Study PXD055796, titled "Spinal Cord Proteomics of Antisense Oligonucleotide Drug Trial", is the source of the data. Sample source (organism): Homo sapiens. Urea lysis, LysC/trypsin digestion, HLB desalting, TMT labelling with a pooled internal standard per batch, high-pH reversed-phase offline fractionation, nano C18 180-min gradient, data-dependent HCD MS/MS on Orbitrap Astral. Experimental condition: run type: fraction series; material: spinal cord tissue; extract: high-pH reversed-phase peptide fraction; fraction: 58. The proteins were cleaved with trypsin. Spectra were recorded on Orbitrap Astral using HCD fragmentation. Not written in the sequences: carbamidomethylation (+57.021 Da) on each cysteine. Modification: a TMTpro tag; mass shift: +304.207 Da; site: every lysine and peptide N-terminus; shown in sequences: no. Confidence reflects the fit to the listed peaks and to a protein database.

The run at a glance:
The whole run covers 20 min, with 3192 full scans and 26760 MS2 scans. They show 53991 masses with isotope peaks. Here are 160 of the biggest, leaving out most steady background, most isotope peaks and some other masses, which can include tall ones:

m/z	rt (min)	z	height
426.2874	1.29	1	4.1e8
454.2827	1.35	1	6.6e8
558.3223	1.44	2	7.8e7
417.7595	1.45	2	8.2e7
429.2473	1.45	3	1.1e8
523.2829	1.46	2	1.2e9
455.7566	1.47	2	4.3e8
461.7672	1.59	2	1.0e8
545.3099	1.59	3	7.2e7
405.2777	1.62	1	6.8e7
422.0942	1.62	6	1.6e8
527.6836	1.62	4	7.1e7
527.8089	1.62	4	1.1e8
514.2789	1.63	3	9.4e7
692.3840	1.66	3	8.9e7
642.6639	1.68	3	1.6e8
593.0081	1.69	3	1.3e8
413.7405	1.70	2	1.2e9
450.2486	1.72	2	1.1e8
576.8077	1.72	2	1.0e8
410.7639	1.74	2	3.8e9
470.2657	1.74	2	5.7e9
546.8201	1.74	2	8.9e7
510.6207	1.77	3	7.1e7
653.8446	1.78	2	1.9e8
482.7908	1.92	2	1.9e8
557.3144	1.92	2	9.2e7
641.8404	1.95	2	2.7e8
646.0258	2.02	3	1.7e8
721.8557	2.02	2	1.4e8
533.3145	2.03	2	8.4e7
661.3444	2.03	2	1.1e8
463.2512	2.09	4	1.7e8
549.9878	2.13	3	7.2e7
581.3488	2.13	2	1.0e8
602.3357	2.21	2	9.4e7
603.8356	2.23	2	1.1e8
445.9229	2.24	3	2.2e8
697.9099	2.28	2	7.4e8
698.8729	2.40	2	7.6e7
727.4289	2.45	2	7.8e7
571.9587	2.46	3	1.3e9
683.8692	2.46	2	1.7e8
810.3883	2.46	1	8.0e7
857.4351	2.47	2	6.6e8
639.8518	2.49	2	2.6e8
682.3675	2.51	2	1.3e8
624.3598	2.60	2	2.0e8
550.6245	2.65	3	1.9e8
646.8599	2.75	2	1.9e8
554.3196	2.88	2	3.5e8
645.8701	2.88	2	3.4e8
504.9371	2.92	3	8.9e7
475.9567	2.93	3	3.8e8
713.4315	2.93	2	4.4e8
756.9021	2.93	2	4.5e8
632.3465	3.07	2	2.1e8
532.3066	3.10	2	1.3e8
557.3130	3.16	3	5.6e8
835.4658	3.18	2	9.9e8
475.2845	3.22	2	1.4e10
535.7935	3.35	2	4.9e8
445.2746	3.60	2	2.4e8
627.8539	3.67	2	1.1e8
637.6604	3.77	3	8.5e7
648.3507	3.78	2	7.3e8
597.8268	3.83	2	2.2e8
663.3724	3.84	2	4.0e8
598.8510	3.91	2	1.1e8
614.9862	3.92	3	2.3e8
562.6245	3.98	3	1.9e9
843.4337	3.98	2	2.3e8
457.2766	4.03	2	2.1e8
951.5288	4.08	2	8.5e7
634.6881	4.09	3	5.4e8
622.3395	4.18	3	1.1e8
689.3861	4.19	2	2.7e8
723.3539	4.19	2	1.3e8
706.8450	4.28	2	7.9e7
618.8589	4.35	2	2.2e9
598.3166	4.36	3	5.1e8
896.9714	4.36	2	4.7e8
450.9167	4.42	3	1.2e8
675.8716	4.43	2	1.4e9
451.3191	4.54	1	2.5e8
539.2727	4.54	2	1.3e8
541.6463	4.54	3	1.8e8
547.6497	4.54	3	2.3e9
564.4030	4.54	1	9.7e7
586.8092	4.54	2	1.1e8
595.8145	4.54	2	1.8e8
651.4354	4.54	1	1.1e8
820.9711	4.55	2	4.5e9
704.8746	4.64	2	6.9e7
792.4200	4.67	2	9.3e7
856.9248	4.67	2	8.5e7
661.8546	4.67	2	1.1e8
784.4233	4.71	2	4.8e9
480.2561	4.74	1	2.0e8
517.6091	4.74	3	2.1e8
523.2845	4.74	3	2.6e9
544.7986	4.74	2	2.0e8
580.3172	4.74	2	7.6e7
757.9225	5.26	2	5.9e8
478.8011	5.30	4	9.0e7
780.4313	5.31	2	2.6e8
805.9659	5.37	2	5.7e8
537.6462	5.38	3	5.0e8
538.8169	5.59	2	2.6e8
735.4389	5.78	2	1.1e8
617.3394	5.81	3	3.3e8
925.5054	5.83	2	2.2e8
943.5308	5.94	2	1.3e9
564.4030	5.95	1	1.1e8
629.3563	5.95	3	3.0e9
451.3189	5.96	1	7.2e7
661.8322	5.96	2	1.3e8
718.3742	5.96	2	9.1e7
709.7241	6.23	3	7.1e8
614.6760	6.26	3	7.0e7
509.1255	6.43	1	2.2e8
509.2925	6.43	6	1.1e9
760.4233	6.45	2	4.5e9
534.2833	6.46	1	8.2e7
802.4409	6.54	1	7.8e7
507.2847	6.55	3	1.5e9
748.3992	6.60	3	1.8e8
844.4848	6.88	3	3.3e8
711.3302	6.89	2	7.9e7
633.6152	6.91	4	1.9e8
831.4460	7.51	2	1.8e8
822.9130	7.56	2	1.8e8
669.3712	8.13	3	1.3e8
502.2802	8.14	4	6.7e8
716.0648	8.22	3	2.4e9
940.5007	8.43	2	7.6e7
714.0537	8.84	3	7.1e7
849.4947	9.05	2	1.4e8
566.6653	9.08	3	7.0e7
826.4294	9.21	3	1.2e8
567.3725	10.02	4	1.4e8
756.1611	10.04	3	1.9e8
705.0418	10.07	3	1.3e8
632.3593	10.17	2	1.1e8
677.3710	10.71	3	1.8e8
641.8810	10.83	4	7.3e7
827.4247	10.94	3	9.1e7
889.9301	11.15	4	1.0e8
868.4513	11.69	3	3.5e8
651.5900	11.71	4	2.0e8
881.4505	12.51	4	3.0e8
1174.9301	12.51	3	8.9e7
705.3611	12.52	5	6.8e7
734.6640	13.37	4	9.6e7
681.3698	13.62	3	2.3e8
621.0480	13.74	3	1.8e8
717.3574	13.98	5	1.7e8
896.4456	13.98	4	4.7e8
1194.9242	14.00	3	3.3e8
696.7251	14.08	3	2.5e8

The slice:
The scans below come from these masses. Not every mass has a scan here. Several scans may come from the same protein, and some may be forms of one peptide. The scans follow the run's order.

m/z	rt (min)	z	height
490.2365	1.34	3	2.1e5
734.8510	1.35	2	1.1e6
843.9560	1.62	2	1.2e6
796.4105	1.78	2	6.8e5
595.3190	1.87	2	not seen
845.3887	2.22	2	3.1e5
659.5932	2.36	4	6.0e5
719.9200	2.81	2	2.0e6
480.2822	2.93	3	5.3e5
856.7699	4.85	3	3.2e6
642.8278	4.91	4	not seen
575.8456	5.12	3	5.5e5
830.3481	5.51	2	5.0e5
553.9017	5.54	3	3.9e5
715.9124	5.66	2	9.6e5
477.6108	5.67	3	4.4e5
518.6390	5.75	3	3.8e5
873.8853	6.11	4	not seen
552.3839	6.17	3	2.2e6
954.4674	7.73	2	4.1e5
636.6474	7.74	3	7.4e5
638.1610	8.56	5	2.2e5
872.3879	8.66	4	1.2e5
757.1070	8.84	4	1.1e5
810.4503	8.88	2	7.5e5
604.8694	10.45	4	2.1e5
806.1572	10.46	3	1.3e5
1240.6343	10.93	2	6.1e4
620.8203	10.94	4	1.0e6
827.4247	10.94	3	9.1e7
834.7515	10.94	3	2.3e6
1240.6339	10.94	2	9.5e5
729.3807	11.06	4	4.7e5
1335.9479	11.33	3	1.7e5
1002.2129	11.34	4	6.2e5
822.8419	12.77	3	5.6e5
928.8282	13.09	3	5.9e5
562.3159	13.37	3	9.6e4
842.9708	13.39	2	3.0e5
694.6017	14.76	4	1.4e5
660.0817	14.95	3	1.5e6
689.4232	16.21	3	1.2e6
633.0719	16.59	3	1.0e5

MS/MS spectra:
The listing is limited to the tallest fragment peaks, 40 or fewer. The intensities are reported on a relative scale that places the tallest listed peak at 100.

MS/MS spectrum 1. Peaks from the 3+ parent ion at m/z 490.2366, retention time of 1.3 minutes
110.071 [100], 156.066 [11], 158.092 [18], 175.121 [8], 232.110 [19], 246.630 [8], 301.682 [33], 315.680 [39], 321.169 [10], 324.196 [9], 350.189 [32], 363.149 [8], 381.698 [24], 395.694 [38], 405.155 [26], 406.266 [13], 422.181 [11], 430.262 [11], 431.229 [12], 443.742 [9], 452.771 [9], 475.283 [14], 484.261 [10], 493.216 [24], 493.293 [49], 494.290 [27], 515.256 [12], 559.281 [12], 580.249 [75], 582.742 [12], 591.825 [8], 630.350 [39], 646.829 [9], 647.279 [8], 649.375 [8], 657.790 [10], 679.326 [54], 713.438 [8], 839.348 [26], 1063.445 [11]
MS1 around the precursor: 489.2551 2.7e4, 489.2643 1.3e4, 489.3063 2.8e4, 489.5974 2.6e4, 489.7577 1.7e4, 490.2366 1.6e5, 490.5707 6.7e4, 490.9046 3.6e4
Peak identities:
- 175.121: y1 +R
- 422.181: y3 +SC
- 493.216: y4 +A
- 580.249: y5 +S
- 679.326: y6 +V
- 839.348: y7 +C
- 1063.445: y9 +SH
- 406.266: b1 +T
- 493.293: b2 +S
- 630.350: b3 +H
- 315.680: b3++
- 395.694: b4++ +C
- 158.092: y1-NH3
- 405.155: y3-NH3
- 475.283: b2-H2O
- 515.256: b7-H2O++
- 110.071: immonium H
Sequence: TSHCVSASCR
Assignment confidence: confident, 99%

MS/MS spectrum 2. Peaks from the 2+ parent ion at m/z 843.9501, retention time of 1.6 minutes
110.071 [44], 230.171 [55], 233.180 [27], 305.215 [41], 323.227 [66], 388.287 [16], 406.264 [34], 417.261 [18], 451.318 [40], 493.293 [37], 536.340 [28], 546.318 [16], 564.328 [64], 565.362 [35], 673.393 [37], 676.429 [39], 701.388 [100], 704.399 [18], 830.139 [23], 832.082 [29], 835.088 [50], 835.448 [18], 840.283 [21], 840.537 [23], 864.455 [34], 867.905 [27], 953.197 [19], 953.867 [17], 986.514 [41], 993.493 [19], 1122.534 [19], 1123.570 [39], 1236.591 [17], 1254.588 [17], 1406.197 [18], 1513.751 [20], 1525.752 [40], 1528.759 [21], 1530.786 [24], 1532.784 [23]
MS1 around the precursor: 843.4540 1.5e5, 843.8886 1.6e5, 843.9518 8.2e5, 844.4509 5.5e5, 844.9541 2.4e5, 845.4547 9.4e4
Peak identities:
- 451.318: y1 +K
- 565.362: y2 +N
- 986.514: y5 +YEE
- 1123.570: y6 +H
- 406.264: b1 +T
- 493.293: b2 +S
- 564.328: b3 +A
- 701.388: b4 +H
- 864.455: b5 +Y
- 993.493: b6 +E
- 1122.534: b7 +E
- 1236.591: b8 +N
- 546.318: b3-H2O
- 536.340: a3
- 673.393: a4
- 110.071: immonium H
- 305.215: tag ion
Sequence: TSAHYEENK
Assignment confidence: confident, 99%

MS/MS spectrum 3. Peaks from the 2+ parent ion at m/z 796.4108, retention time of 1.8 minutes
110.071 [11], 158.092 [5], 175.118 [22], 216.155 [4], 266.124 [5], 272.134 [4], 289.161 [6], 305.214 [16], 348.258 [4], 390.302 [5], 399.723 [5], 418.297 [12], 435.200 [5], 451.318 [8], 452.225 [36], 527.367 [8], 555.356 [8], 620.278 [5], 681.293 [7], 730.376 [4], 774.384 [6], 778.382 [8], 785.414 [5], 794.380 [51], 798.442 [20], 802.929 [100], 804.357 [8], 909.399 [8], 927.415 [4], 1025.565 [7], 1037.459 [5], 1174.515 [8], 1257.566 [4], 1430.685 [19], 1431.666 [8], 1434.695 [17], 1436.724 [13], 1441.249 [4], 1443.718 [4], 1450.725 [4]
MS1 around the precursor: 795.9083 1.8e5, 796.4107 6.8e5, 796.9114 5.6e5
Peak identities:
- 175.118: y1 +R
- 289.161: y2 +N
- 452.225: y3 +Y
- 681.293: y5 +ND
- 794.380: y6 +I
- 909.399: y7 +D
- 1037.459: y8 +Q
- 1174.515: y9 +H
- 418.297: b1 +L
- 555.356: b2 +H
- 798.442: b4 +QD
- 1025.565: b6 +IN
- 158.092: y1-NH3
- 272.134: y2-NH3
- 435.200: y3-NH3
- 390.302: a1
- 527.367: a2
- 266.124: internal-HQ
- 110.071: immonium H
- 305.214: tag ion
Sequence: LHQDINDYNR
Assignment confidence: confident, 99%

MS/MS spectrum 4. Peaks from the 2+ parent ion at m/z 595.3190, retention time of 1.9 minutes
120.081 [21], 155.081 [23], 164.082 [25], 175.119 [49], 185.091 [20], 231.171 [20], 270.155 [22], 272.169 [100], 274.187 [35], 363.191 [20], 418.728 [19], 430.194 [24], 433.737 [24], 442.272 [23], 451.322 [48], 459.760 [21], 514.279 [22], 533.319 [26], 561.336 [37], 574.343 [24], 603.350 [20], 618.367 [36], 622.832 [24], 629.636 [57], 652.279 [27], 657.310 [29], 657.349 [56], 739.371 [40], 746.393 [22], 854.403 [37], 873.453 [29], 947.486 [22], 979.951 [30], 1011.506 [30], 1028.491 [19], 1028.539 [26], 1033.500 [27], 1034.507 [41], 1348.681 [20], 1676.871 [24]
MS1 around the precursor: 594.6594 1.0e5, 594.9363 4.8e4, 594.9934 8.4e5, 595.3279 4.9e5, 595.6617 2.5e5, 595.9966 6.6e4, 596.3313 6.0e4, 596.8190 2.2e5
Peak identities:
- 175.119: y1 +R
- 272.169: y2 +P
- 657.310: y5 +QPC
- 533.319: b2 +ID
Sequence: IDQPCPR
Assignment confidence: unlikely, 25%

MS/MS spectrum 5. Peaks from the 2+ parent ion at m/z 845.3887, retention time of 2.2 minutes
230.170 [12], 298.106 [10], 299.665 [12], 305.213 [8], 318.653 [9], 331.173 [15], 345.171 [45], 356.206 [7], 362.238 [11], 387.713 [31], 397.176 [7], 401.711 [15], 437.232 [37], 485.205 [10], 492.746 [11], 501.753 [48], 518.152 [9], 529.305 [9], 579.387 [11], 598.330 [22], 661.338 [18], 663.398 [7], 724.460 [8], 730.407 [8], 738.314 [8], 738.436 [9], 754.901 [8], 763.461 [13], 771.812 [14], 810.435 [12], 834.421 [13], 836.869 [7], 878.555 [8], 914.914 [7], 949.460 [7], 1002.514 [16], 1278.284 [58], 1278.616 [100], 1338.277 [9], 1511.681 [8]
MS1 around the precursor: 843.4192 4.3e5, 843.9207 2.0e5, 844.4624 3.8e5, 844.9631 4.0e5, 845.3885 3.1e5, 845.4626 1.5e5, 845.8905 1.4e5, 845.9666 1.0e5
Peak identities: nothing assigned
Sequence: no peptide assigned

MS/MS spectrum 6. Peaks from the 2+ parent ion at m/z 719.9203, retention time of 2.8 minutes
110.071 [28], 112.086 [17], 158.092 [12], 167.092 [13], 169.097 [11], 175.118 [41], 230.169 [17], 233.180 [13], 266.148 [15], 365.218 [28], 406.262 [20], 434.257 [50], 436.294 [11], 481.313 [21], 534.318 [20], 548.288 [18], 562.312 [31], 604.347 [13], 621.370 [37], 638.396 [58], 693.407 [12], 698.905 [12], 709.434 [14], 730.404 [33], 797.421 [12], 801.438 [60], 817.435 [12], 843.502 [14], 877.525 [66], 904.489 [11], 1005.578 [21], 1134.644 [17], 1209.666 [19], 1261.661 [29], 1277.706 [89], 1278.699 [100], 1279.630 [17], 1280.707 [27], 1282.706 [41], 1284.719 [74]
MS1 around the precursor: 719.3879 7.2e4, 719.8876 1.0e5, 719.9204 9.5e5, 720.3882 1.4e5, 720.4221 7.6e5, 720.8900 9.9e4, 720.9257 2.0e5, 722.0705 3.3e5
Peak identities:
- 175.118: y1 +R
- 638.396: y6
- 709.434: y7 +A
- 877.525: y9 +PA
- 1005.578: y10 +Q
- 434.257: b1 +Q[Deamidated]
- 562.312: b2 +Q
- 730.404: b4 +PA
- 801.438: b5 +A
- 158.092: y1-NH3
- 621.370: y6-NH3
- 406.262: a1
- 534.318: a2
- 169.097: internal-PA
- 266.148: internal-APP
- 365.218: internal-PPAV
- 112.086: immonium R-NH3
Sequence: Q[Deamidated]QPAAPPAVVR
Assignment confidence: confident, 99%

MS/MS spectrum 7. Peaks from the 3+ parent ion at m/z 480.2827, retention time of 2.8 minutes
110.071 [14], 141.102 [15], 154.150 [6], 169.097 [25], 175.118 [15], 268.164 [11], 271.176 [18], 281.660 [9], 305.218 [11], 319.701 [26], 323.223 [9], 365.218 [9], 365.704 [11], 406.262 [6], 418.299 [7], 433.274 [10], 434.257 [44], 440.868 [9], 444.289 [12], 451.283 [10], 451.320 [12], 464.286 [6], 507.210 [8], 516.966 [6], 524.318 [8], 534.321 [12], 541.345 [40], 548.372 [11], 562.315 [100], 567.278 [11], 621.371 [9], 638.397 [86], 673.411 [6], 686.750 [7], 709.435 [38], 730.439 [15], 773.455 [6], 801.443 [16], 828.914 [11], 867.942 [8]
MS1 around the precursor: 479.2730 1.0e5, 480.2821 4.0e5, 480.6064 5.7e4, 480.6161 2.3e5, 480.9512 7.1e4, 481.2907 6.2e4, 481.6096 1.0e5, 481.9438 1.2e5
The same neutral mass as scan 6, at another charge and at about the same time. The peaks in common include scan 6's b1, b2, b5, y1, y6 and y7.
Peak identities:
- 175.118: y1 +R
- 444.289: y4 +AVV
- 541.345: y5 +P
- 271.176: y5++
- 638.397: y6 +P
- 319.701: y6++
- 709.435: y7 +A
- 434.257: b1 +Q[Deamidated]
- 562.315: b2 +Q
- 801.443: b5 +PAA
- 524.318: y5-NH3
- 621.371: y6-NH3
- 406.262: a1
- 534.321: a2
- 141.102: internal-PA-CO
- 169.097: internal-PA
- 268.164: internal-PAV
- 365.218: internal-PPAV
- 464.286: internal-PPAVV
Sequence: Q[Deamidated]QPAAPPAVVR
Assignment confidence: likely, 80%
Could also be: QQ[Deamidated]PAAPPAVVR (unlikely, 15%)
These differ only in where the modification sits.

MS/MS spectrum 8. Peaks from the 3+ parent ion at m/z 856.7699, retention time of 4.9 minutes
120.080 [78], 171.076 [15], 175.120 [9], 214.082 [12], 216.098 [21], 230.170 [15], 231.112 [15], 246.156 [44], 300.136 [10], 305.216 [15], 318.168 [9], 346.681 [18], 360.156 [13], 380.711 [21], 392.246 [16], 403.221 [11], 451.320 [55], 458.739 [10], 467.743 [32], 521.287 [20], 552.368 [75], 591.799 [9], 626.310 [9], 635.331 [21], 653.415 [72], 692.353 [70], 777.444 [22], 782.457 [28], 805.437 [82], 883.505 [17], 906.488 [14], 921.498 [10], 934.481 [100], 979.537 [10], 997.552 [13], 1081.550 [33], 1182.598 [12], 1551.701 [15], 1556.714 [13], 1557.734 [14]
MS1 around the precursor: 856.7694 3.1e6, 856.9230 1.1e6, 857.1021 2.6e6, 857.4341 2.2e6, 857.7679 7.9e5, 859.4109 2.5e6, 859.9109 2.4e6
Peak identities:
- 451.320: y1 +K
- 552.368: y2 +T
- 653.415: y3 +T
- 782.457: y4 +E
- 883.505: y5 +T
- 997.552: y6 +N
- 392.246: b1 +S
- 521.287: b2 +E
- 635.331: b3 +N
- 692.353: b4 +G
- 805.437: b5 +L
- 934.481: b6 +E
- 1081.550: b7 +F
- 1182.598: b8 +T
- 979.537: y6-H2O
- 777.444: a5
- 906.488: a6
- 216.098: internal-NT
- 120.080: immonium F
- 305.216: tag ion
Sequence: SENGLEFTSSGSANTETTK
Assignment confidence: confident, 99%

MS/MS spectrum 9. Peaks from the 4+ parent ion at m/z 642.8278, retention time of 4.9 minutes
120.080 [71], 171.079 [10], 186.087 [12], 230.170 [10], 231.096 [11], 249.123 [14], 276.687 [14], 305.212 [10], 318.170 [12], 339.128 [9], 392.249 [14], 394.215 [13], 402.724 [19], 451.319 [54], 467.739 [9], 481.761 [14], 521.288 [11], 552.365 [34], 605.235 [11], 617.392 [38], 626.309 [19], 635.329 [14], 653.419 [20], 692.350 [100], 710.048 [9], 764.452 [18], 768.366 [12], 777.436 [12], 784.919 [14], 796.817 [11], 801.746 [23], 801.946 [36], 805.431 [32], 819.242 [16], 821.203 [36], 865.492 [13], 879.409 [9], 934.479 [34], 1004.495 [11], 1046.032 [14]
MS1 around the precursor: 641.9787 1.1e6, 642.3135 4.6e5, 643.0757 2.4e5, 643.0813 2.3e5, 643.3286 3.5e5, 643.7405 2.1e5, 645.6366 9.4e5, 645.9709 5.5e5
Same neutral mass as scan 8, in a different charge state and at about the same time. The peaks in common include scan 8's b2, b3, b4, b5, b6, y1, y2 and y3.
Peak identities:
- 451.319: y1 +K
- 552.365: y2 +T
- 276.687: y2++
- 653.419: y3 +T
- 392.249: b1 +S
- 521.288: b2 +E
- 635.329: b3 +N
- 692.350: b4 +G
- 805.431: b5 +L
- 934.479: b6 +E
- 764.452: y4-H2O
- 865.492: y5-H2O
- 777.436: a5
- 186.087: internal-AN
- 231.096: internal-TE
- 249.123: internal-FT
- 120.080: immonium F
- 305.212: tag ion
Sequence: SENGLEFTSSGSANTETTK
Assignment confidence: confident, 99%

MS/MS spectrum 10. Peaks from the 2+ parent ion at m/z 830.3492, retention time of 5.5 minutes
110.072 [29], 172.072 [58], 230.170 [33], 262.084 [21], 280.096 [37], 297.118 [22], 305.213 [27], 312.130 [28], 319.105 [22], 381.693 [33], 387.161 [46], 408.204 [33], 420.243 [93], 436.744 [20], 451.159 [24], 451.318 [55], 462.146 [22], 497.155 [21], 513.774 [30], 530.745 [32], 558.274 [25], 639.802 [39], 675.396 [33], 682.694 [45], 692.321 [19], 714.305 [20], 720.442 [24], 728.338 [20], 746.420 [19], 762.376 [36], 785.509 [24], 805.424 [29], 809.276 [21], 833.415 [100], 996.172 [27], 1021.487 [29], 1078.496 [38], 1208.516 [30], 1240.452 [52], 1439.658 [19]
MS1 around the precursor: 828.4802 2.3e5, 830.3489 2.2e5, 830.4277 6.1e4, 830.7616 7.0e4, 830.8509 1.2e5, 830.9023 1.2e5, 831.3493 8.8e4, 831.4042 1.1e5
Peak identities:
- 280.096: y3 +M[Oxidation]GG
- 451.159: y6 +GGG
- 1240.452: y15
- 420.243: b1 +D
- 762.376: b5
- 833.415: b6 +A
- 1021.487: b8 +MG
- 1078.496: b9 +G
- 262.084: y3-H2O
- 319.105: y4-H2O
- 387.161: y6-CH4SO
- 805.424: a6
- 172.072: internal-GGG
- 305.213: tag ion
Sequence: DPGMGAMGGMGGGM[Oxidation]GG
Assignment confidence: probable, 90%

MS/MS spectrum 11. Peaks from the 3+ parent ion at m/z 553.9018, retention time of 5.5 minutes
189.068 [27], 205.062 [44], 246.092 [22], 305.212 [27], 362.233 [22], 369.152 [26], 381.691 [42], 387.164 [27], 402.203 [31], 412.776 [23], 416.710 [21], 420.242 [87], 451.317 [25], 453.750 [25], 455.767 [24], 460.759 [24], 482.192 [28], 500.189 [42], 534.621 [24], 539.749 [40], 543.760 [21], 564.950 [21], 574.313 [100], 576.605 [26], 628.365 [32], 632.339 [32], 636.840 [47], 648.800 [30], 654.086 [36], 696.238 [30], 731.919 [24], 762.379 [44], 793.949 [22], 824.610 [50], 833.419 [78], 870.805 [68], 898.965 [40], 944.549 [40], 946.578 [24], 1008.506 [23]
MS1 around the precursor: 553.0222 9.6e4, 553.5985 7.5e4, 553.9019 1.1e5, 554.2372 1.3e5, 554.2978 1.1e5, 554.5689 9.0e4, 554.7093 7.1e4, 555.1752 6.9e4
Peak identities:
- 696.238: y9
- 420.242: b1 +D
- 574.313: b3 +PG
- 762.379: b5 +MG
- 833.419: b6 +A
- 387.164: y6-CH4SO
- 246.092: internal-GMG
- 305.212: tag ion
Sequence: DPGMGAMGGMGGGM[Oxidation]GG
Assignment confidence: possible, 45%
Could also be: DPGMGAMGGM[Oxidation]GGGMGG (unlikely, 35%)
These differ only in where the modification sits.

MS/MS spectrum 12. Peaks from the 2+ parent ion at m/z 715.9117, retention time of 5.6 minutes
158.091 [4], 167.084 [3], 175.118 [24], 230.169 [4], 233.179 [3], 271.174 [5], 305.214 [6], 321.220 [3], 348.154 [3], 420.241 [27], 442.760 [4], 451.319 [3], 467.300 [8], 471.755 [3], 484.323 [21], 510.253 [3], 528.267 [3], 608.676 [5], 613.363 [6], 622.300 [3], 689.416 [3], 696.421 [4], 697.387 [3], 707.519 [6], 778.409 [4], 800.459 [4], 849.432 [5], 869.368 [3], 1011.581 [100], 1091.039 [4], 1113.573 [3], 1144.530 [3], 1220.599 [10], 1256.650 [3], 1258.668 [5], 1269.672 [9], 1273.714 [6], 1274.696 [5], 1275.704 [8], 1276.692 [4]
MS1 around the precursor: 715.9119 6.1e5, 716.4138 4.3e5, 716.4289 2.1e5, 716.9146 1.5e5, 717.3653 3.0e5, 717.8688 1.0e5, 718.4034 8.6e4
Peak identities:
- 175.118: y1 +R
- 484.323: y4 +PVI
- 613.363: y5 +E
- 1011.581: y9
- 420.241: b1 +D
- 158.091: y1-NH3
- 271.174: y2-NH3
- 467.300: y4-NH3
- 697.387: y6-NH3
- 528.267: internal-PSLTE
- 305.214: tag ion
Sequence: DPSLTEPVIR
Assignment confidence: probable, 90%

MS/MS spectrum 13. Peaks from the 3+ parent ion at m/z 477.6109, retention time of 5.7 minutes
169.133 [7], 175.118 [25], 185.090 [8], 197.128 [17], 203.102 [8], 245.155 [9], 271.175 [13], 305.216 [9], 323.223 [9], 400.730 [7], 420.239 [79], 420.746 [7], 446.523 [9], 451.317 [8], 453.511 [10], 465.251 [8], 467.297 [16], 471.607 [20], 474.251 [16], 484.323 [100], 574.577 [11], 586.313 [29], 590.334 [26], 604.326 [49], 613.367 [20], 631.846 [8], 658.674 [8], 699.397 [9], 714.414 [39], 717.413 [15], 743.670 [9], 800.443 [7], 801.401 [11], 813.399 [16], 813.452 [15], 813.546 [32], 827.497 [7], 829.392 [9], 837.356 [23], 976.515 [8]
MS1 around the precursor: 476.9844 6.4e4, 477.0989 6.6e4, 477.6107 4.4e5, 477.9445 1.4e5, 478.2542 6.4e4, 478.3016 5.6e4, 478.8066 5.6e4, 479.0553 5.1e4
Same neutral mass as scan 12, at another charge and at about the same time. The peaks in common include that scan's b1, y1, y4 and y5.
Peak identities:
- 175.118: y1 +R
- 484.323: y4 +PVI
- 613.367: y5 +E
- 714.414: y6 +T
- 827.497: y7 +L
- 420.239: b1 +D
- 604.326: b3 +PS
- 717.413: b4 +L
- 271.175: y2-NH3
- 467.297: y4-NH3
- 586.313: b3-H2O
- 699.397: b4-H2O
- 800.443: b5-H2O
- 471.607: p-H2O+++
- 169.133: internal-PV-CO
- 185.090: internal-PS
- 197.128: internal-PV
- 305.216: tag ion
Sequence: DPSLTEPVIR
Assignment confidence: confident, 99%

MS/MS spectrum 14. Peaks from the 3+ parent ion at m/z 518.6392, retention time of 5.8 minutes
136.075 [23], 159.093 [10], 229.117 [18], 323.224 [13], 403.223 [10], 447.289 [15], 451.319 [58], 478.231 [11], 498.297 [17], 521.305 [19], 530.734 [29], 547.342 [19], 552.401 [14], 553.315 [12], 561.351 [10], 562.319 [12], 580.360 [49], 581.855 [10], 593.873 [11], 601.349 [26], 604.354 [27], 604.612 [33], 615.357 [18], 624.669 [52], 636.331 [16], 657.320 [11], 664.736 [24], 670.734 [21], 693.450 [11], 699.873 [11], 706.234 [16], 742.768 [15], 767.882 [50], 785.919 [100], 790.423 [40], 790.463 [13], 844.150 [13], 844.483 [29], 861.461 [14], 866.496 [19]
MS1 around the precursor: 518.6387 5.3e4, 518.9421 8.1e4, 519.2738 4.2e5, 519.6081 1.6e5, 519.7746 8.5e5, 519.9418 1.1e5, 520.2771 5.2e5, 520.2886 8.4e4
Peak identities:
- 451.319: y1 +K
- 580.360: y2 +E
- 693.450: y3 +L
- 562.319: b2 +EQ
- 790.423: b4 +LD
- 861.461: b5 +A
Sequence: EQLDALEK
Assignment confidence: confident, 98%

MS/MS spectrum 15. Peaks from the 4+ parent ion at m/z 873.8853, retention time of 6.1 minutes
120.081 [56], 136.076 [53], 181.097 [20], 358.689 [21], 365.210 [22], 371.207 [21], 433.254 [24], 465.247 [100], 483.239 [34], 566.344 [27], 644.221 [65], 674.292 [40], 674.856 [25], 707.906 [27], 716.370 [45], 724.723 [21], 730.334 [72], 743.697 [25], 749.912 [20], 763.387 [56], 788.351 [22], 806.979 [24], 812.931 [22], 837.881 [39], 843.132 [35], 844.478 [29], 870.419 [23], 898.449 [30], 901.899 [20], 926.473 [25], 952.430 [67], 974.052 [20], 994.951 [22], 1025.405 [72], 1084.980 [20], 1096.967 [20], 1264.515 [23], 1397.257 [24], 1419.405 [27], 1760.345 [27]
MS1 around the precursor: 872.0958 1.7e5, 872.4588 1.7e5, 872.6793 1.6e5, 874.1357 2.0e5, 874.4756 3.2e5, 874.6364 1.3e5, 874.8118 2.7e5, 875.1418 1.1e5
Peak identities:
- 730.334: y12++
- 901.899: y15++ +EVD
- 952.430: y16++ +T
- 1096.967: y18++ +CE
- 1264.515: y21++ +GDY
- 465.247: b1 +C
- 716.370: b4 +PPG
- 120.081: immonium F
- 136.076: immonium Y
Sequence: CPPGFTGDYCETEVDLCYSRPCGPHGR with an M+1 precursor
Assignment confidence: probable, 90%

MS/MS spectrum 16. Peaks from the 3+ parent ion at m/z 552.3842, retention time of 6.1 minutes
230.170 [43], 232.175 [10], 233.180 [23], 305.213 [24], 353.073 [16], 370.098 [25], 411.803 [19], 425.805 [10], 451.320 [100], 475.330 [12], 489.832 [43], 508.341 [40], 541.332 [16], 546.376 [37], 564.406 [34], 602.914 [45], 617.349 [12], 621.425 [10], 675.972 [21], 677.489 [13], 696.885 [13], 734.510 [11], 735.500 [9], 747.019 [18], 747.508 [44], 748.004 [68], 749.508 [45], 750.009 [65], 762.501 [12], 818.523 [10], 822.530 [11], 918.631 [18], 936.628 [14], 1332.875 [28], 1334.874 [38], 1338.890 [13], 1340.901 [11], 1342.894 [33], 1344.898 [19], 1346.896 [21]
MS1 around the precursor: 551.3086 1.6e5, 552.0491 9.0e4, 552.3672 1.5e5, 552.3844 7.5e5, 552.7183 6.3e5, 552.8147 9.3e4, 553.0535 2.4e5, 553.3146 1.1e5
Peak identities:
- 451.320: y1 +K
- 564.406: y2 +L
- 677.489: y3 +L
- 734.510: y4 +G
- 489.832: b4++
- 546.376: b5++ +L
- 602.914: b6++ +L
- 305.213: tag ion
Sequence: ALKGLLK
Assignment confidence: possible, 45%
Could also be: KLAVAIK (unlikely, 10%); IAKLGLK (unlikely, 5%)
Another sequence also explains some of the peaks.

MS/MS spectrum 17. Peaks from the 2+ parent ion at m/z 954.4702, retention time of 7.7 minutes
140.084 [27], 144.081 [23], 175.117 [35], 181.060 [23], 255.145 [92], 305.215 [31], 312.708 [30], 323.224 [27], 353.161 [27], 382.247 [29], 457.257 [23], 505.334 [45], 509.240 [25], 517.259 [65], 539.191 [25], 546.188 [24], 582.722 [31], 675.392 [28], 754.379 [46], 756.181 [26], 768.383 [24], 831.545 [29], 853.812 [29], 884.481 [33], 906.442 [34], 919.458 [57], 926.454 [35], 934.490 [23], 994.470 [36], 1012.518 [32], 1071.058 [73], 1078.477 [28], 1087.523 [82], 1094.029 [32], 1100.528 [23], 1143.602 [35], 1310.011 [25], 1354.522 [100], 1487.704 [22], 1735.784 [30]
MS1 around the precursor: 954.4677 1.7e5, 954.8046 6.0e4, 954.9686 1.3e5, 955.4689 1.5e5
Peak identities:
- 175.117: y1 +R
- 517.259: y4 +NMP
- 1087.523: y9
- 934.490: b5
- 255.145: y2-NH3
- 1143.602: b7-H2O
- 1487.704: b10-H2O
- 305.215: tag ion
Sequence: NLCEININ[Deamidated]DNMPR
Assignment confidence: unlikely, 25%
Could also be: NLCEIN[Deamidated]INDNMPR (unlikely, 5%); ENSMLREEM[Oxidation]HRR (unlikely, 5%)

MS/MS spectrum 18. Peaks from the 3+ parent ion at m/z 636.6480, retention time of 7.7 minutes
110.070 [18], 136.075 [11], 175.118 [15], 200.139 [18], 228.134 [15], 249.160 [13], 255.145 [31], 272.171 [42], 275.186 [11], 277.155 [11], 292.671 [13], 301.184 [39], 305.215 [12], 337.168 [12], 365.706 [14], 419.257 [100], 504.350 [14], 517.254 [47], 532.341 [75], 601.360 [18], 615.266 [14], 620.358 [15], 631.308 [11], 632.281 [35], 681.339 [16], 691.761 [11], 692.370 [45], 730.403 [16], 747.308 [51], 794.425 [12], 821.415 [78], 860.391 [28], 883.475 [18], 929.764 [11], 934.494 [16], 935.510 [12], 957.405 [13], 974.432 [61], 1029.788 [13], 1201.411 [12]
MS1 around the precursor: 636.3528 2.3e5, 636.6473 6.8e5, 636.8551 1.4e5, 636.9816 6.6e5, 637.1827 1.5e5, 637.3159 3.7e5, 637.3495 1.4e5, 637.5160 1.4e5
Peak identities:
- 175.118: y1 +R
- 272.171: y2 +P
- 517.254: y4 +NM
- 632.281: y5 +D
- 747.308: y6 +N[Deamidated]
- 860.391: y7 +I
- 974.432: y8 +N
- 419.257: b1 +N
- 532.341: b2 +L
- 692.370: b3 +C
- 821.415: b4 +E
- 934.494: b5 +I
- 255.145: y2-NH3
- 957.405: y8-NH3
- 504.350: a2
- 200.139: internal-IN-CO
- 228.134: internal-IN
- 305.215: tag ion
Sequence: NLCEININ[Deamidated]DNMPR
Assignment confidence: confident, 99%

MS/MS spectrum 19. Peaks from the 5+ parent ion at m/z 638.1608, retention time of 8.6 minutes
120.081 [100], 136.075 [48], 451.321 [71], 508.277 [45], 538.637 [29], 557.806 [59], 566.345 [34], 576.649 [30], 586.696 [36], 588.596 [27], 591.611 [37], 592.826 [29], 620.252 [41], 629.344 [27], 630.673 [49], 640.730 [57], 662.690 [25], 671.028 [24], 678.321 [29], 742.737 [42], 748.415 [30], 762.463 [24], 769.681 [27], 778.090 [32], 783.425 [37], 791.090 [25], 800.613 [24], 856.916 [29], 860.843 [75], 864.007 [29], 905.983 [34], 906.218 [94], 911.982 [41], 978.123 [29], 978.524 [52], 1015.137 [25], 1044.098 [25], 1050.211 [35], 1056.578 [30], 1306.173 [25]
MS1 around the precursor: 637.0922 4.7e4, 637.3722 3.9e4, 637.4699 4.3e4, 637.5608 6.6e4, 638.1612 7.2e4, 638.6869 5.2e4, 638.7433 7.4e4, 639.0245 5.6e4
Peak identities: nothing assigned
Sequence: no peptide assigned

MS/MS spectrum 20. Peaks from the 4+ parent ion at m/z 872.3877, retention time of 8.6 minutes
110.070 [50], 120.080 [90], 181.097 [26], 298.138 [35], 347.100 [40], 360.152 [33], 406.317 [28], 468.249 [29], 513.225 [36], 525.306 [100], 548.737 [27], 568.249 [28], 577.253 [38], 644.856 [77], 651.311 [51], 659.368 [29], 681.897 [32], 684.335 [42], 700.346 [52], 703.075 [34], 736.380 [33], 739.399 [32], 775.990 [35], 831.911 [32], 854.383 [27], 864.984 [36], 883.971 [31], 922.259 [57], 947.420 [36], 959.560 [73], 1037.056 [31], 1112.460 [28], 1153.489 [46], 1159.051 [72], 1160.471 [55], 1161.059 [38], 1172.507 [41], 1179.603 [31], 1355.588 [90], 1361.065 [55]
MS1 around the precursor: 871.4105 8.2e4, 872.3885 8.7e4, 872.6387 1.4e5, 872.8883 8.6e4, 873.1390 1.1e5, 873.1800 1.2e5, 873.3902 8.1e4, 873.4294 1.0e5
Peak identities:
- 1355.588: y12
- 651.311: b3 +EGC
- 1153.489: b8
- 110.070: immonium H
- 120.080: immonium F
Sequence: EGCVCDAGFVLSGDTCVPVGQCGCLHDGR
Assignment confidence: possible, 60%

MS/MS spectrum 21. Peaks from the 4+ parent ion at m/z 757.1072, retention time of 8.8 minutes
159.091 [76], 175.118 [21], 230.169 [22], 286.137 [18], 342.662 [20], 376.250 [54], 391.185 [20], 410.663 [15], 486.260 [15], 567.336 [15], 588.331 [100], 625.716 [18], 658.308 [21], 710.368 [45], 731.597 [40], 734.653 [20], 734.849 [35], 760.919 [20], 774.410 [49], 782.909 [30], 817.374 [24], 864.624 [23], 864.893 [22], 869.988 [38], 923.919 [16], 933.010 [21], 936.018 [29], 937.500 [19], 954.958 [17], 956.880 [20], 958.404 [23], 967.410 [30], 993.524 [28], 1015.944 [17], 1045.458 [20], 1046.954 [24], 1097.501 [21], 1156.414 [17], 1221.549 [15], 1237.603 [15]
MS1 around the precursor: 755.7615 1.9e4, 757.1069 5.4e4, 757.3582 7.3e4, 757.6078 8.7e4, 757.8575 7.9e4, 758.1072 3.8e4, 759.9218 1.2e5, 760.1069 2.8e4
Peak identities:
- 175.118: y1 +R
- 710.368: y6
- 376.250: b1 +A
- 588.331: b3 +PD
- 774.410: b4 +W
- 286.137: internal-VDA
- 159.091: immonium W
Sequence: APDWVDAEECHRCRVQ[Deamidated]FGVMTR with an M+1 precursor
Assignment confidence: unlikely, 35%
Could also be: APDWVDAEECHRCRVQFGVMTR with an M+2 precursor (unlikely, 25%)
The extra dalton could be deamidation or an isotope peak.

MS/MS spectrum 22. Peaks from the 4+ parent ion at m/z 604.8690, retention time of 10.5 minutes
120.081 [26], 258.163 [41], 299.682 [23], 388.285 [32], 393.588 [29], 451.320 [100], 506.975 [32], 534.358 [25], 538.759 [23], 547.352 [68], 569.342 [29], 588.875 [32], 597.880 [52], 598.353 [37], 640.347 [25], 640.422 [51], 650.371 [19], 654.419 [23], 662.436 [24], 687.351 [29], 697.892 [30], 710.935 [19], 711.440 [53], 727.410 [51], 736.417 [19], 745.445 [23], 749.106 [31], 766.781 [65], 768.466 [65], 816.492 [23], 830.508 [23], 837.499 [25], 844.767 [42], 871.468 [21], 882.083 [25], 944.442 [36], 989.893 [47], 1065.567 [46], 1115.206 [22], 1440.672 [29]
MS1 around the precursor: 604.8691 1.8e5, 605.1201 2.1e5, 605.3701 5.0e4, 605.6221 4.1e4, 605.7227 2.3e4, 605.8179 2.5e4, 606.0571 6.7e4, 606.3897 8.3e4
Peak identities:
- 451.320: y1 +K
- 598.353: y2 +M[Oxidation]
- 299.682: y2++
- 711.440: y3 +I
- 768.466: y4 +G
- 547.352: b4++
- 597.880: b5++ +T
- 654.419: b6++ +I
- 534.358: y2-CH4SO
- 588.875: b5-H2O++
- 816.492: b9-NH3++
Sequence: KGWLTINNIGIM[Oxidation]K
Assignment confidence: confident, 99%

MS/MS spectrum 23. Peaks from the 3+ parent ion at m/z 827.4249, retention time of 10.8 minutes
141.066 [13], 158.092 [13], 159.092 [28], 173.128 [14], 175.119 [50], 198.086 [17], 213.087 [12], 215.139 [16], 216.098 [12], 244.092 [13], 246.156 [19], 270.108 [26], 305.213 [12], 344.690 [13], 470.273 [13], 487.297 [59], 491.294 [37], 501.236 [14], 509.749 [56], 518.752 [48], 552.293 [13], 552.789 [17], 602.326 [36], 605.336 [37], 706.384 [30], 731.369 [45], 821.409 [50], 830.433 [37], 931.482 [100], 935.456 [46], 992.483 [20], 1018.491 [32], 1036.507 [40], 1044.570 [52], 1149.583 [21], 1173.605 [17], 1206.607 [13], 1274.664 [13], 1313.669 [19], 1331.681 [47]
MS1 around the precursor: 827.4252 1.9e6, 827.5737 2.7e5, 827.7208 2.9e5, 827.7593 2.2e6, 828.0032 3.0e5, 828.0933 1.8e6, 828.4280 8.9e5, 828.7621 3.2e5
Peak identities:
- 175.119: y1 +R
- 246.156: y2 +A
- 487.297: y4 +QL
- 602.326: y5 +D
- 731.369: y6 +E
- 830.433: y7 +V
- 931.482: y8 +T
- 1044.570: y9 +I
- 1173.605: y10 +E
- 1274.664: y11 +T
- 1331.681: y12 +G
- 491.294: b1 +W
- 605.336: b2 +N
- 706.384: b3 +T
- 821.409: b4 +D
- 935.456: b5 +N
- 1036.507: b6 +T
- 1149.583: b7 +L
- 1206.607: b8 +G
- 158.092: y1-NH3
- 470.273: y4-NH3
- 1313.669: y12-H2O
- 1018.491: b6-H2O
- 198.086: internal-NT-H2O
- 215.139: internal-TL
- 216.098: internal-NT
- 244.092: internal-DQ
- 159.092: immonium W
- 305.213: tag ion
Sequence: WNTDNTLGTEITVEDQLAR
Assignment confidence: confident, 99%

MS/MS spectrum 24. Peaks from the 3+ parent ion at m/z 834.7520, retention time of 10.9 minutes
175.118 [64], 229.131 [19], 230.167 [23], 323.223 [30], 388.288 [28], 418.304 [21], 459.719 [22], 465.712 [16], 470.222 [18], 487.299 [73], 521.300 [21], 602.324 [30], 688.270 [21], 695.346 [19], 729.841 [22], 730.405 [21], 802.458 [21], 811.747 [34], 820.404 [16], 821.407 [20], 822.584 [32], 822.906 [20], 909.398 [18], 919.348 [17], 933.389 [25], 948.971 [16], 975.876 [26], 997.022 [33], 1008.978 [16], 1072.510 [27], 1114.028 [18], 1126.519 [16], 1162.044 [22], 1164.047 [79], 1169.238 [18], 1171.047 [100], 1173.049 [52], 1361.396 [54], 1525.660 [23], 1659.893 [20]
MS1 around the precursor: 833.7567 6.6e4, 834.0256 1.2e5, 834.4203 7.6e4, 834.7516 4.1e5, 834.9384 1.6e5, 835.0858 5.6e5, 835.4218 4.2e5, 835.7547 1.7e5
Peak identities:
- 175.118: y1 +R
- 487.299: y4 +QLA
- 602.324: y5 +D
- 821.407: b4
- 229.131: y2-NH3
Sequence: WNTDNTLGTEITVEDQLAR + a sodium ion in place of a proton (+21.982 Da) (site open)
Assignment confidence: possible, 40%

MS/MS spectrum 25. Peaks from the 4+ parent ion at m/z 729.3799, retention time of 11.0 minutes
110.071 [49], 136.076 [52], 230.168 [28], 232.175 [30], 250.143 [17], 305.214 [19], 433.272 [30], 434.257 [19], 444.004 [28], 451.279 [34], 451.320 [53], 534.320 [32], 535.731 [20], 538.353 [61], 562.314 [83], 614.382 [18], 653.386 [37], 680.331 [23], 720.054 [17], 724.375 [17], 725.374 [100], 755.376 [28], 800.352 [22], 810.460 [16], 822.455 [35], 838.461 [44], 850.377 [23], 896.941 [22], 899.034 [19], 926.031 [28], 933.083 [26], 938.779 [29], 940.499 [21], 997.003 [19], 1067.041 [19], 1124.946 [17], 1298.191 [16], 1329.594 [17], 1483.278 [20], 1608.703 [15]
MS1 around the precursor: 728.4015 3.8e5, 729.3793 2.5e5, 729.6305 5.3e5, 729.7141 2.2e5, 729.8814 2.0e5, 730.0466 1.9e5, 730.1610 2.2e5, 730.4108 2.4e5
Peak identities:
- 451.320: y1 +K
- 538.353: y2 +S
- 653.386: y3 +D
- 434.257: b1 +E
- 562.314: b2 +Q
- 725.374: b3 +Y
- 838.461: b4 +I
- 1067.041: b15++
- 534.320: a2
- 110.071: immonium H
- 136.076: immonium Y
- 305.214: tag ion
Sequence: EQYIPNEEFLHSDLLEDSK
Assignment confidence: probable, 90%

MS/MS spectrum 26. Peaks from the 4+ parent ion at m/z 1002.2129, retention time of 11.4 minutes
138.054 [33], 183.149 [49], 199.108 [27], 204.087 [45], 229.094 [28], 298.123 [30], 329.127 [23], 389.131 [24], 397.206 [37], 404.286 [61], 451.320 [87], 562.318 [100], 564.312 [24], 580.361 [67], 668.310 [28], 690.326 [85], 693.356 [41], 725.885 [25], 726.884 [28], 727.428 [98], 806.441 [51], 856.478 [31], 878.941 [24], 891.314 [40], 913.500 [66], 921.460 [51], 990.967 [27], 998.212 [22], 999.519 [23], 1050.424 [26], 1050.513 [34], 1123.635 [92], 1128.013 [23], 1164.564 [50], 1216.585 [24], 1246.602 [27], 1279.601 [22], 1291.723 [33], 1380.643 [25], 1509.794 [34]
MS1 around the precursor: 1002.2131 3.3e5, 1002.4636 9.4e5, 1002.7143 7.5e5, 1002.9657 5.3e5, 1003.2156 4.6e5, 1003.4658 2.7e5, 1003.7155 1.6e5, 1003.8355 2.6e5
Peak identities:
- 451.320: y1 +K
- 580.361: y2 +E
- 727.428: y3 +F
- 856.478: y4 +E
- 913.500: y5 +G
- 1123.635: y7 +PI
- 562.318: y7++
- 1291.723: y9 +PA
- 404.286: b1 +V
- 564.312: b2 +C
- 693.356: b3 +E
- 806.441: b4 +L
- 921.460: b5 +D
- 1050.513: b6 +E
- 1164.564: b7 +N
- 199.108: internal-TP
- 229.094: internal-NN
- 329.127: internal-CPA
- 389.131: internal-PMC
- 397.206: internal-PIGE
Sequence: VCELDENNTPMCVCQDPTSCPAPIGEFEK
Assignment confidence: confident, 99%

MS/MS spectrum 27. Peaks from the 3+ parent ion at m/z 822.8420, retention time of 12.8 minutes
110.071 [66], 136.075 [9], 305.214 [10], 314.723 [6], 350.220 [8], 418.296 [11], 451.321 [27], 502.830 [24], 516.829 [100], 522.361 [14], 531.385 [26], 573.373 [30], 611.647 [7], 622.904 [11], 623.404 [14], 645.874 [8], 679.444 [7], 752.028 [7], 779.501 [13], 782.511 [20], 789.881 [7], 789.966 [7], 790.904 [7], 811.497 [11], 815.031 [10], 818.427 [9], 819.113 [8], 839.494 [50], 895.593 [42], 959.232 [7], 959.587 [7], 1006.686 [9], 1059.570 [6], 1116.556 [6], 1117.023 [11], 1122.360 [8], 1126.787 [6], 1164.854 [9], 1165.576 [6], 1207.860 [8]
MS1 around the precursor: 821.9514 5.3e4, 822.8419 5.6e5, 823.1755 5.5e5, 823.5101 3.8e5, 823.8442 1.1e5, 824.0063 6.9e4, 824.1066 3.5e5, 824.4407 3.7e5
Peak identities:
- 451.321: y1 +K
- 522.361: y2 +A
- 839.494: y5 +PGY
- 418.296: b1 +L
- 531.385: b2 +L
- 782.511: b5 +PPG
- 895.593: b6 +I
- 516.829: b7++ +H
- 573.373: b8++ +I
- 622.904: b9++ +V
- 679.444: b10++ +I
- 350.220: internal-HIV
- 110.071: immonium H
- 136.075: immonium Y
- 305.214: tag ion
- 623.404: b9++ isotope
Sequence: LLPPGIHIVIAQAPGYAK
Assignment confidence: confident, 99%

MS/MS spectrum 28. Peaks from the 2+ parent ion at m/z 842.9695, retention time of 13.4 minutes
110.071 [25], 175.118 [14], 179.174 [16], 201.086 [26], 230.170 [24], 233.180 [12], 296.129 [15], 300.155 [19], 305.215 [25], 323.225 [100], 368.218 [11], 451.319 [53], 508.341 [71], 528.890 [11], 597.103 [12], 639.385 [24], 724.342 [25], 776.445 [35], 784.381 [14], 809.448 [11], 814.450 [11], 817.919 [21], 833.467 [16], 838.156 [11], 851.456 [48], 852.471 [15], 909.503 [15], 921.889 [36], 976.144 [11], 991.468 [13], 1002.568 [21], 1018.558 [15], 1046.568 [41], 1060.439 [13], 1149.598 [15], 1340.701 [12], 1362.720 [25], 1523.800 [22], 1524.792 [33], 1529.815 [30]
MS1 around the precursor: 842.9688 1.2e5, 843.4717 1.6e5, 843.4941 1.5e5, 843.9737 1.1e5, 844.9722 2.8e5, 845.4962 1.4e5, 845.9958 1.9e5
Peak identities:
- 451.319: y1 +K
- 508.341: y2 +G
- 639.385: y3 +M
- 776.445: y4 +H
- 833.467: y5 +G
- 852.471: b5
- 909.503: b6 +G
- 1046.568: b7 +H
- 110.071: immonium H
- 305.215: tag ion
Sequence: AEVFTGHMGK
Assignment confidence: confident, 99%

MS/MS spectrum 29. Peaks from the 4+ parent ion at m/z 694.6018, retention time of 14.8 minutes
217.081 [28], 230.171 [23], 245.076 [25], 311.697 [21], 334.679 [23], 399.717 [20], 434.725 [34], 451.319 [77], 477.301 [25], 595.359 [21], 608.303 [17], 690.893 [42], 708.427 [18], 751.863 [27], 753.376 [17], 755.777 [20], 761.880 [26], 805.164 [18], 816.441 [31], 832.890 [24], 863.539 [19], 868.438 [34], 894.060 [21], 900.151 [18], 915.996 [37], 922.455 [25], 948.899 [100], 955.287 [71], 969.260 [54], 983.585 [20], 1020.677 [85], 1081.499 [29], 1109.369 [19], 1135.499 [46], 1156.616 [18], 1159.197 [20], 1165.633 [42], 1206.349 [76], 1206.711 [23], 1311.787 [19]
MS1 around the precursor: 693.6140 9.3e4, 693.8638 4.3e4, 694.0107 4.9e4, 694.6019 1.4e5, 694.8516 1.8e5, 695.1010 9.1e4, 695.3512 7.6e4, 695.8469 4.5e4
Peak identities:
- 451.319: y1 +K
- 816.441: y4 +DSY
- 1081.499: y6 +NE[Cation:Na]
- 477.301: b2 +TA
- 868.438: b5 +FDE
- 399.717: y4-H2O++
- 753.376: y10-H2O++
Sequence: TAFDEAIAELDTLNEDSYK with a sodium ion in place of a proton (+21.982 Da); the site is not settled
Assignment confidence: possible, 40%

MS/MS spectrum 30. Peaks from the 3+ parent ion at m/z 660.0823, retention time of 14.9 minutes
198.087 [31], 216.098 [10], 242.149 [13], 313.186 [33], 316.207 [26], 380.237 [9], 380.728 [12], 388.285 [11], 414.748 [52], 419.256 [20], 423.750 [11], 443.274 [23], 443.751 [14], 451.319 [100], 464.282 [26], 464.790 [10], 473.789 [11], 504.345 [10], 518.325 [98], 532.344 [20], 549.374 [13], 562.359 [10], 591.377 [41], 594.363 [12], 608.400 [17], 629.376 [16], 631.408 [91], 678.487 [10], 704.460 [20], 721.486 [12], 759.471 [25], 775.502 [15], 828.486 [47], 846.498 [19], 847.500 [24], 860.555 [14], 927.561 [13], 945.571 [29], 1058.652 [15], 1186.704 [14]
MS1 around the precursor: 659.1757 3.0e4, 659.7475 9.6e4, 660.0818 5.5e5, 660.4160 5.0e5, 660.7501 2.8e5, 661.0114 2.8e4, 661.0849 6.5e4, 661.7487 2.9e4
Peak identities:
- 451.319: y1 +K
- 419.256: b1 +N
- 518.325: b2 +V
- 631.408: b3 +I
- 759.471: b4 +Q
- 846.498: b5 +S
- 945.571: b6 +V
- 1058.652: b7 +L
- 828.486: b5-H2O
- 927.561: b6-H2O
- 198.087: internal-QS-H2O
- 216.098: internal-QS
- 242.149: internal-IQ
Sequence: NVIQSVLQ[Deamidated]AIRK
Assignment confidence: possible, 55%
Could also be: NVIQSVLQAIRK with an M+1 precursor (unlikely, 35%)
The extra dalton could be deamidation or an isotope peak.

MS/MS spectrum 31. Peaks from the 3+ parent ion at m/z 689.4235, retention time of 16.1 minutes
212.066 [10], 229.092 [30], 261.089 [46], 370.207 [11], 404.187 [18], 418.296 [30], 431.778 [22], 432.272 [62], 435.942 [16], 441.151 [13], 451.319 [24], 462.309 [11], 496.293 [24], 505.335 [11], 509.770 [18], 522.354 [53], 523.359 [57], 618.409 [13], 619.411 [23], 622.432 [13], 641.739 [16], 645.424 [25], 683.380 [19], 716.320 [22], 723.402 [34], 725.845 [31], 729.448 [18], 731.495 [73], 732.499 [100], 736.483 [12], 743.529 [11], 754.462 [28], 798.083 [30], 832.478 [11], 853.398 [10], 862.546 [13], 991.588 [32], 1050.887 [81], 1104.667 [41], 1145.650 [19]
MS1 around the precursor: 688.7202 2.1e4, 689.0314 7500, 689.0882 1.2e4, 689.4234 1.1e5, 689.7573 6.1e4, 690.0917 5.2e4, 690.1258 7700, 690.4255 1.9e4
Peak identities:
- 451.319: y1 +K
- 522.354: y2 +A
- 505.335: b2 +TV
- 618.409: b3 +L
- 731.495: b4 +I
- 862.546: b5 +M
- 991.588: b6 +E
- 1104.667: b7 +L
- 832.478: y5-NH3
Sequence: TVLIMELINNVAK
Assignment confidence: confident, 99%

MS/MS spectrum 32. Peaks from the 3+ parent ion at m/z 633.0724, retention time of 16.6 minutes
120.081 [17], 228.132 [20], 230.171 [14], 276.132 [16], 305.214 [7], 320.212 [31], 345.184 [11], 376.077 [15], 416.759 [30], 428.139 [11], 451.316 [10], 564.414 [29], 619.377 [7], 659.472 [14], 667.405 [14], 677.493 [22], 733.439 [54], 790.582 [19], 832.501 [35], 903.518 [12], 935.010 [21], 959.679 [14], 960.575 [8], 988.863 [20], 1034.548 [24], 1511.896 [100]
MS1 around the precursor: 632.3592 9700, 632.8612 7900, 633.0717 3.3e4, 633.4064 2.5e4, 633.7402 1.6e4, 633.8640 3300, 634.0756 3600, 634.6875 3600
Peak identities:
- 451.316: y1 +K
- 564.414: y2 +I
- 677.493: y3 +L
- 790.582: y4 +L
- 733.439: b4
- 832.501: b5 +V
- 960.575: b6 +Q
- 120.081: immonium F
- 305.214: tag ion
Sequence: VSELVQFLLIK
Assignment confidence: confident, 99%

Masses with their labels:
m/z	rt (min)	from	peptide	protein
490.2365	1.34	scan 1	TSHCVSASCR	SIRT2
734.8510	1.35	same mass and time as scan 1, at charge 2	TSHCVSASCR	SIRT2
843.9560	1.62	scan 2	TSAHYEENK	CYFIP1 (or a close relative)
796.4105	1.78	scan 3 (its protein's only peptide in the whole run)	LHQDINDYNR	RNF170 (rests on one peptide)
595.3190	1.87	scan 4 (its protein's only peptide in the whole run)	IDQPCPR (only a guess)	CELSR2, if the peptide is right (rests on one peptide)
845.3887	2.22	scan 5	not assigned	-
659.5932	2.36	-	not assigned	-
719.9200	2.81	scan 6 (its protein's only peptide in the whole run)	Q[Deamidated]QPAAPPAVVR	MOBP (rests on one peptide)
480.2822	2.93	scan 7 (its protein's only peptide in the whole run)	Q[Deamidated]QPAAPPAVVR (site uncertain)	MOBP (rests on one peptide)
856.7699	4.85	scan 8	SENGLEFTSSGSANTETTK	VDAC1
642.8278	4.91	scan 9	SENGLEFTSSGSANTETTK	VDAC1
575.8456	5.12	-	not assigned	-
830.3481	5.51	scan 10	DPGMGAMGGMGGGM[Oxidation]GG	HSPD1
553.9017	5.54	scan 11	DPGMGAMGGMGGGM[Oxidation]GG (site uncertain)	HSPD1
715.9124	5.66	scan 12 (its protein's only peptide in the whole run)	DPSLTEPVIR	PPP2R5E (rests on one peptide)
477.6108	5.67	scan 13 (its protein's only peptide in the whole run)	DPSLTEPVIR	PPP2R5E (rests on one peptide)
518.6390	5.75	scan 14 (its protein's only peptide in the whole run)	EQLDALEK	ITSN2 (rests on one peptide)
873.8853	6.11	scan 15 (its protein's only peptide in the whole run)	CPPGFTGDYCETEVDLCYSRPCGPHGR with an M+1 precursor	CELSR2 (rests on one peptide)
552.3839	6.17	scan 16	ALKGLLK (only a guess)	-
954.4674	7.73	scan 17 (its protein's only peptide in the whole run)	NLCEININ[Deamidated]DNMPR (only a guess)	WDR91, if the peptide is right (rests on one peptide)
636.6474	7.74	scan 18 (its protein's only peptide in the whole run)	NLCEININ[Deamidated]DNMPR	WDR91 (rests on one peptide)
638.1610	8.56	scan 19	not assigned	-
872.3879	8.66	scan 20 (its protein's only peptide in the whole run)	EGCVCDAGFVLSGDTCVPVGQCGCLHDGR (uncertain)	FCGBP, if the peptide is right (rests on one peptide)
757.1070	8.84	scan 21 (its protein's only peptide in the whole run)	APDWVDAEECHRCRVQ[Deamidated]FGVMTR with an M+1 precursor (only a guess)	HGS, if the peptide is right (rests on one peptide)
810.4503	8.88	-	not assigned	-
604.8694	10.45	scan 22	KGWLTINNIGIM[Oxidation]K	DNM1
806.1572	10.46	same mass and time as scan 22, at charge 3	KGWLTINNIGIM[Oxidation]K	DNM1
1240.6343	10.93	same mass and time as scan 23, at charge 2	WNTDNTLGTEITVEDQLAR	VDAC1
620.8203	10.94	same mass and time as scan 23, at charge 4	WNTDNTLGTEITVEDQLAR	VDAC1
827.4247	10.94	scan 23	WNTDNTLGTEITVEDQLAR	VDAC1
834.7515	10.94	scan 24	WNTDNTLGTEITVEDQLAR and a sodium ion in place of a proton (+21.982 Da), position not fixed by the fragments (only a guess)	VDAC1, if the peptide is right
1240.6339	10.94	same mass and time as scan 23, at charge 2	WNTDNTLGTEITVEDQLAR	VDAC1
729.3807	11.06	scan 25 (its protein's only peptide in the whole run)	EQYIPNEEFLHSDLLEDSK	NAT1 (rests on one peptide)
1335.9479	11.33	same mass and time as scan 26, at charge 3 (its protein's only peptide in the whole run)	VCELDENNTPMCVCQDPTSCPAPIGEFEK	SPARC (rests on one peptide)
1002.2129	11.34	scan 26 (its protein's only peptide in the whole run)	VCELDENNTPMCVCQDPTSCPAPIGEFEK	SPARC (rests on one peptide)
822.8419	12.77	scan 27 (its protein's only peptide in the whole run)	LLPPGIHIVIAQAPGYAK	CPZ (rests on one peptide)
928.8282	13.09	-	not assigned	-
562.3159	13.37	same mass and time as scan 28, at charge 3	AEVFTGHMGK	ATP5F1B
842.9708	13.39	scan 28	AEVFTGHMGK	ATP5F1B
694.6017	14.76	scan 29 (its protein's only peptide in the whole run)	TAFDEAIAELDTLNEDSYK, carrying a sodium ion in place of a proton (+21.982 Da) at an undetermined site (only a guess)	YWHAQ, if the peptide is right (rests on one peptide)
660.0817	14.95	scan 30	NVIQSVLQ[Deamidated]AIRK (uncertain)	CYFIP1
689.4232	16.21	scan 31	TVLIMELINNVAK	ATP5F1B
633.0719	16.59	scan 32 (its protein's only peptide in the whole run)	VSELVQFLLIK	NSMCE3 (rests on one peptide)

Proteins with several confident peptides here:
- Scans 2 and 30: 2 peptides of Cytoplasmic FMR1-interacting protein 1 (CYFIP1, Q7L576). These scans cover residues 321-329 and 505-516 of its 1253 residues. 1 of the peptides could also come from a close relative.
- Scans 8, 9 and 23: 2 peptides of Non-selective voltage-gated ion channel VDAC1 (VDAC1, P21796). These scans cover residues 35-53 and 75-93 of its 283 residues. Scan 24 may belong here too.
- Scans 28 and 31: 2 peptides of ATP synthase F(1) complex subunit beta, mitochondrial (ATP5F1B, P06576). These scans cover residues 213-225 and 471-480 of its 529 residues.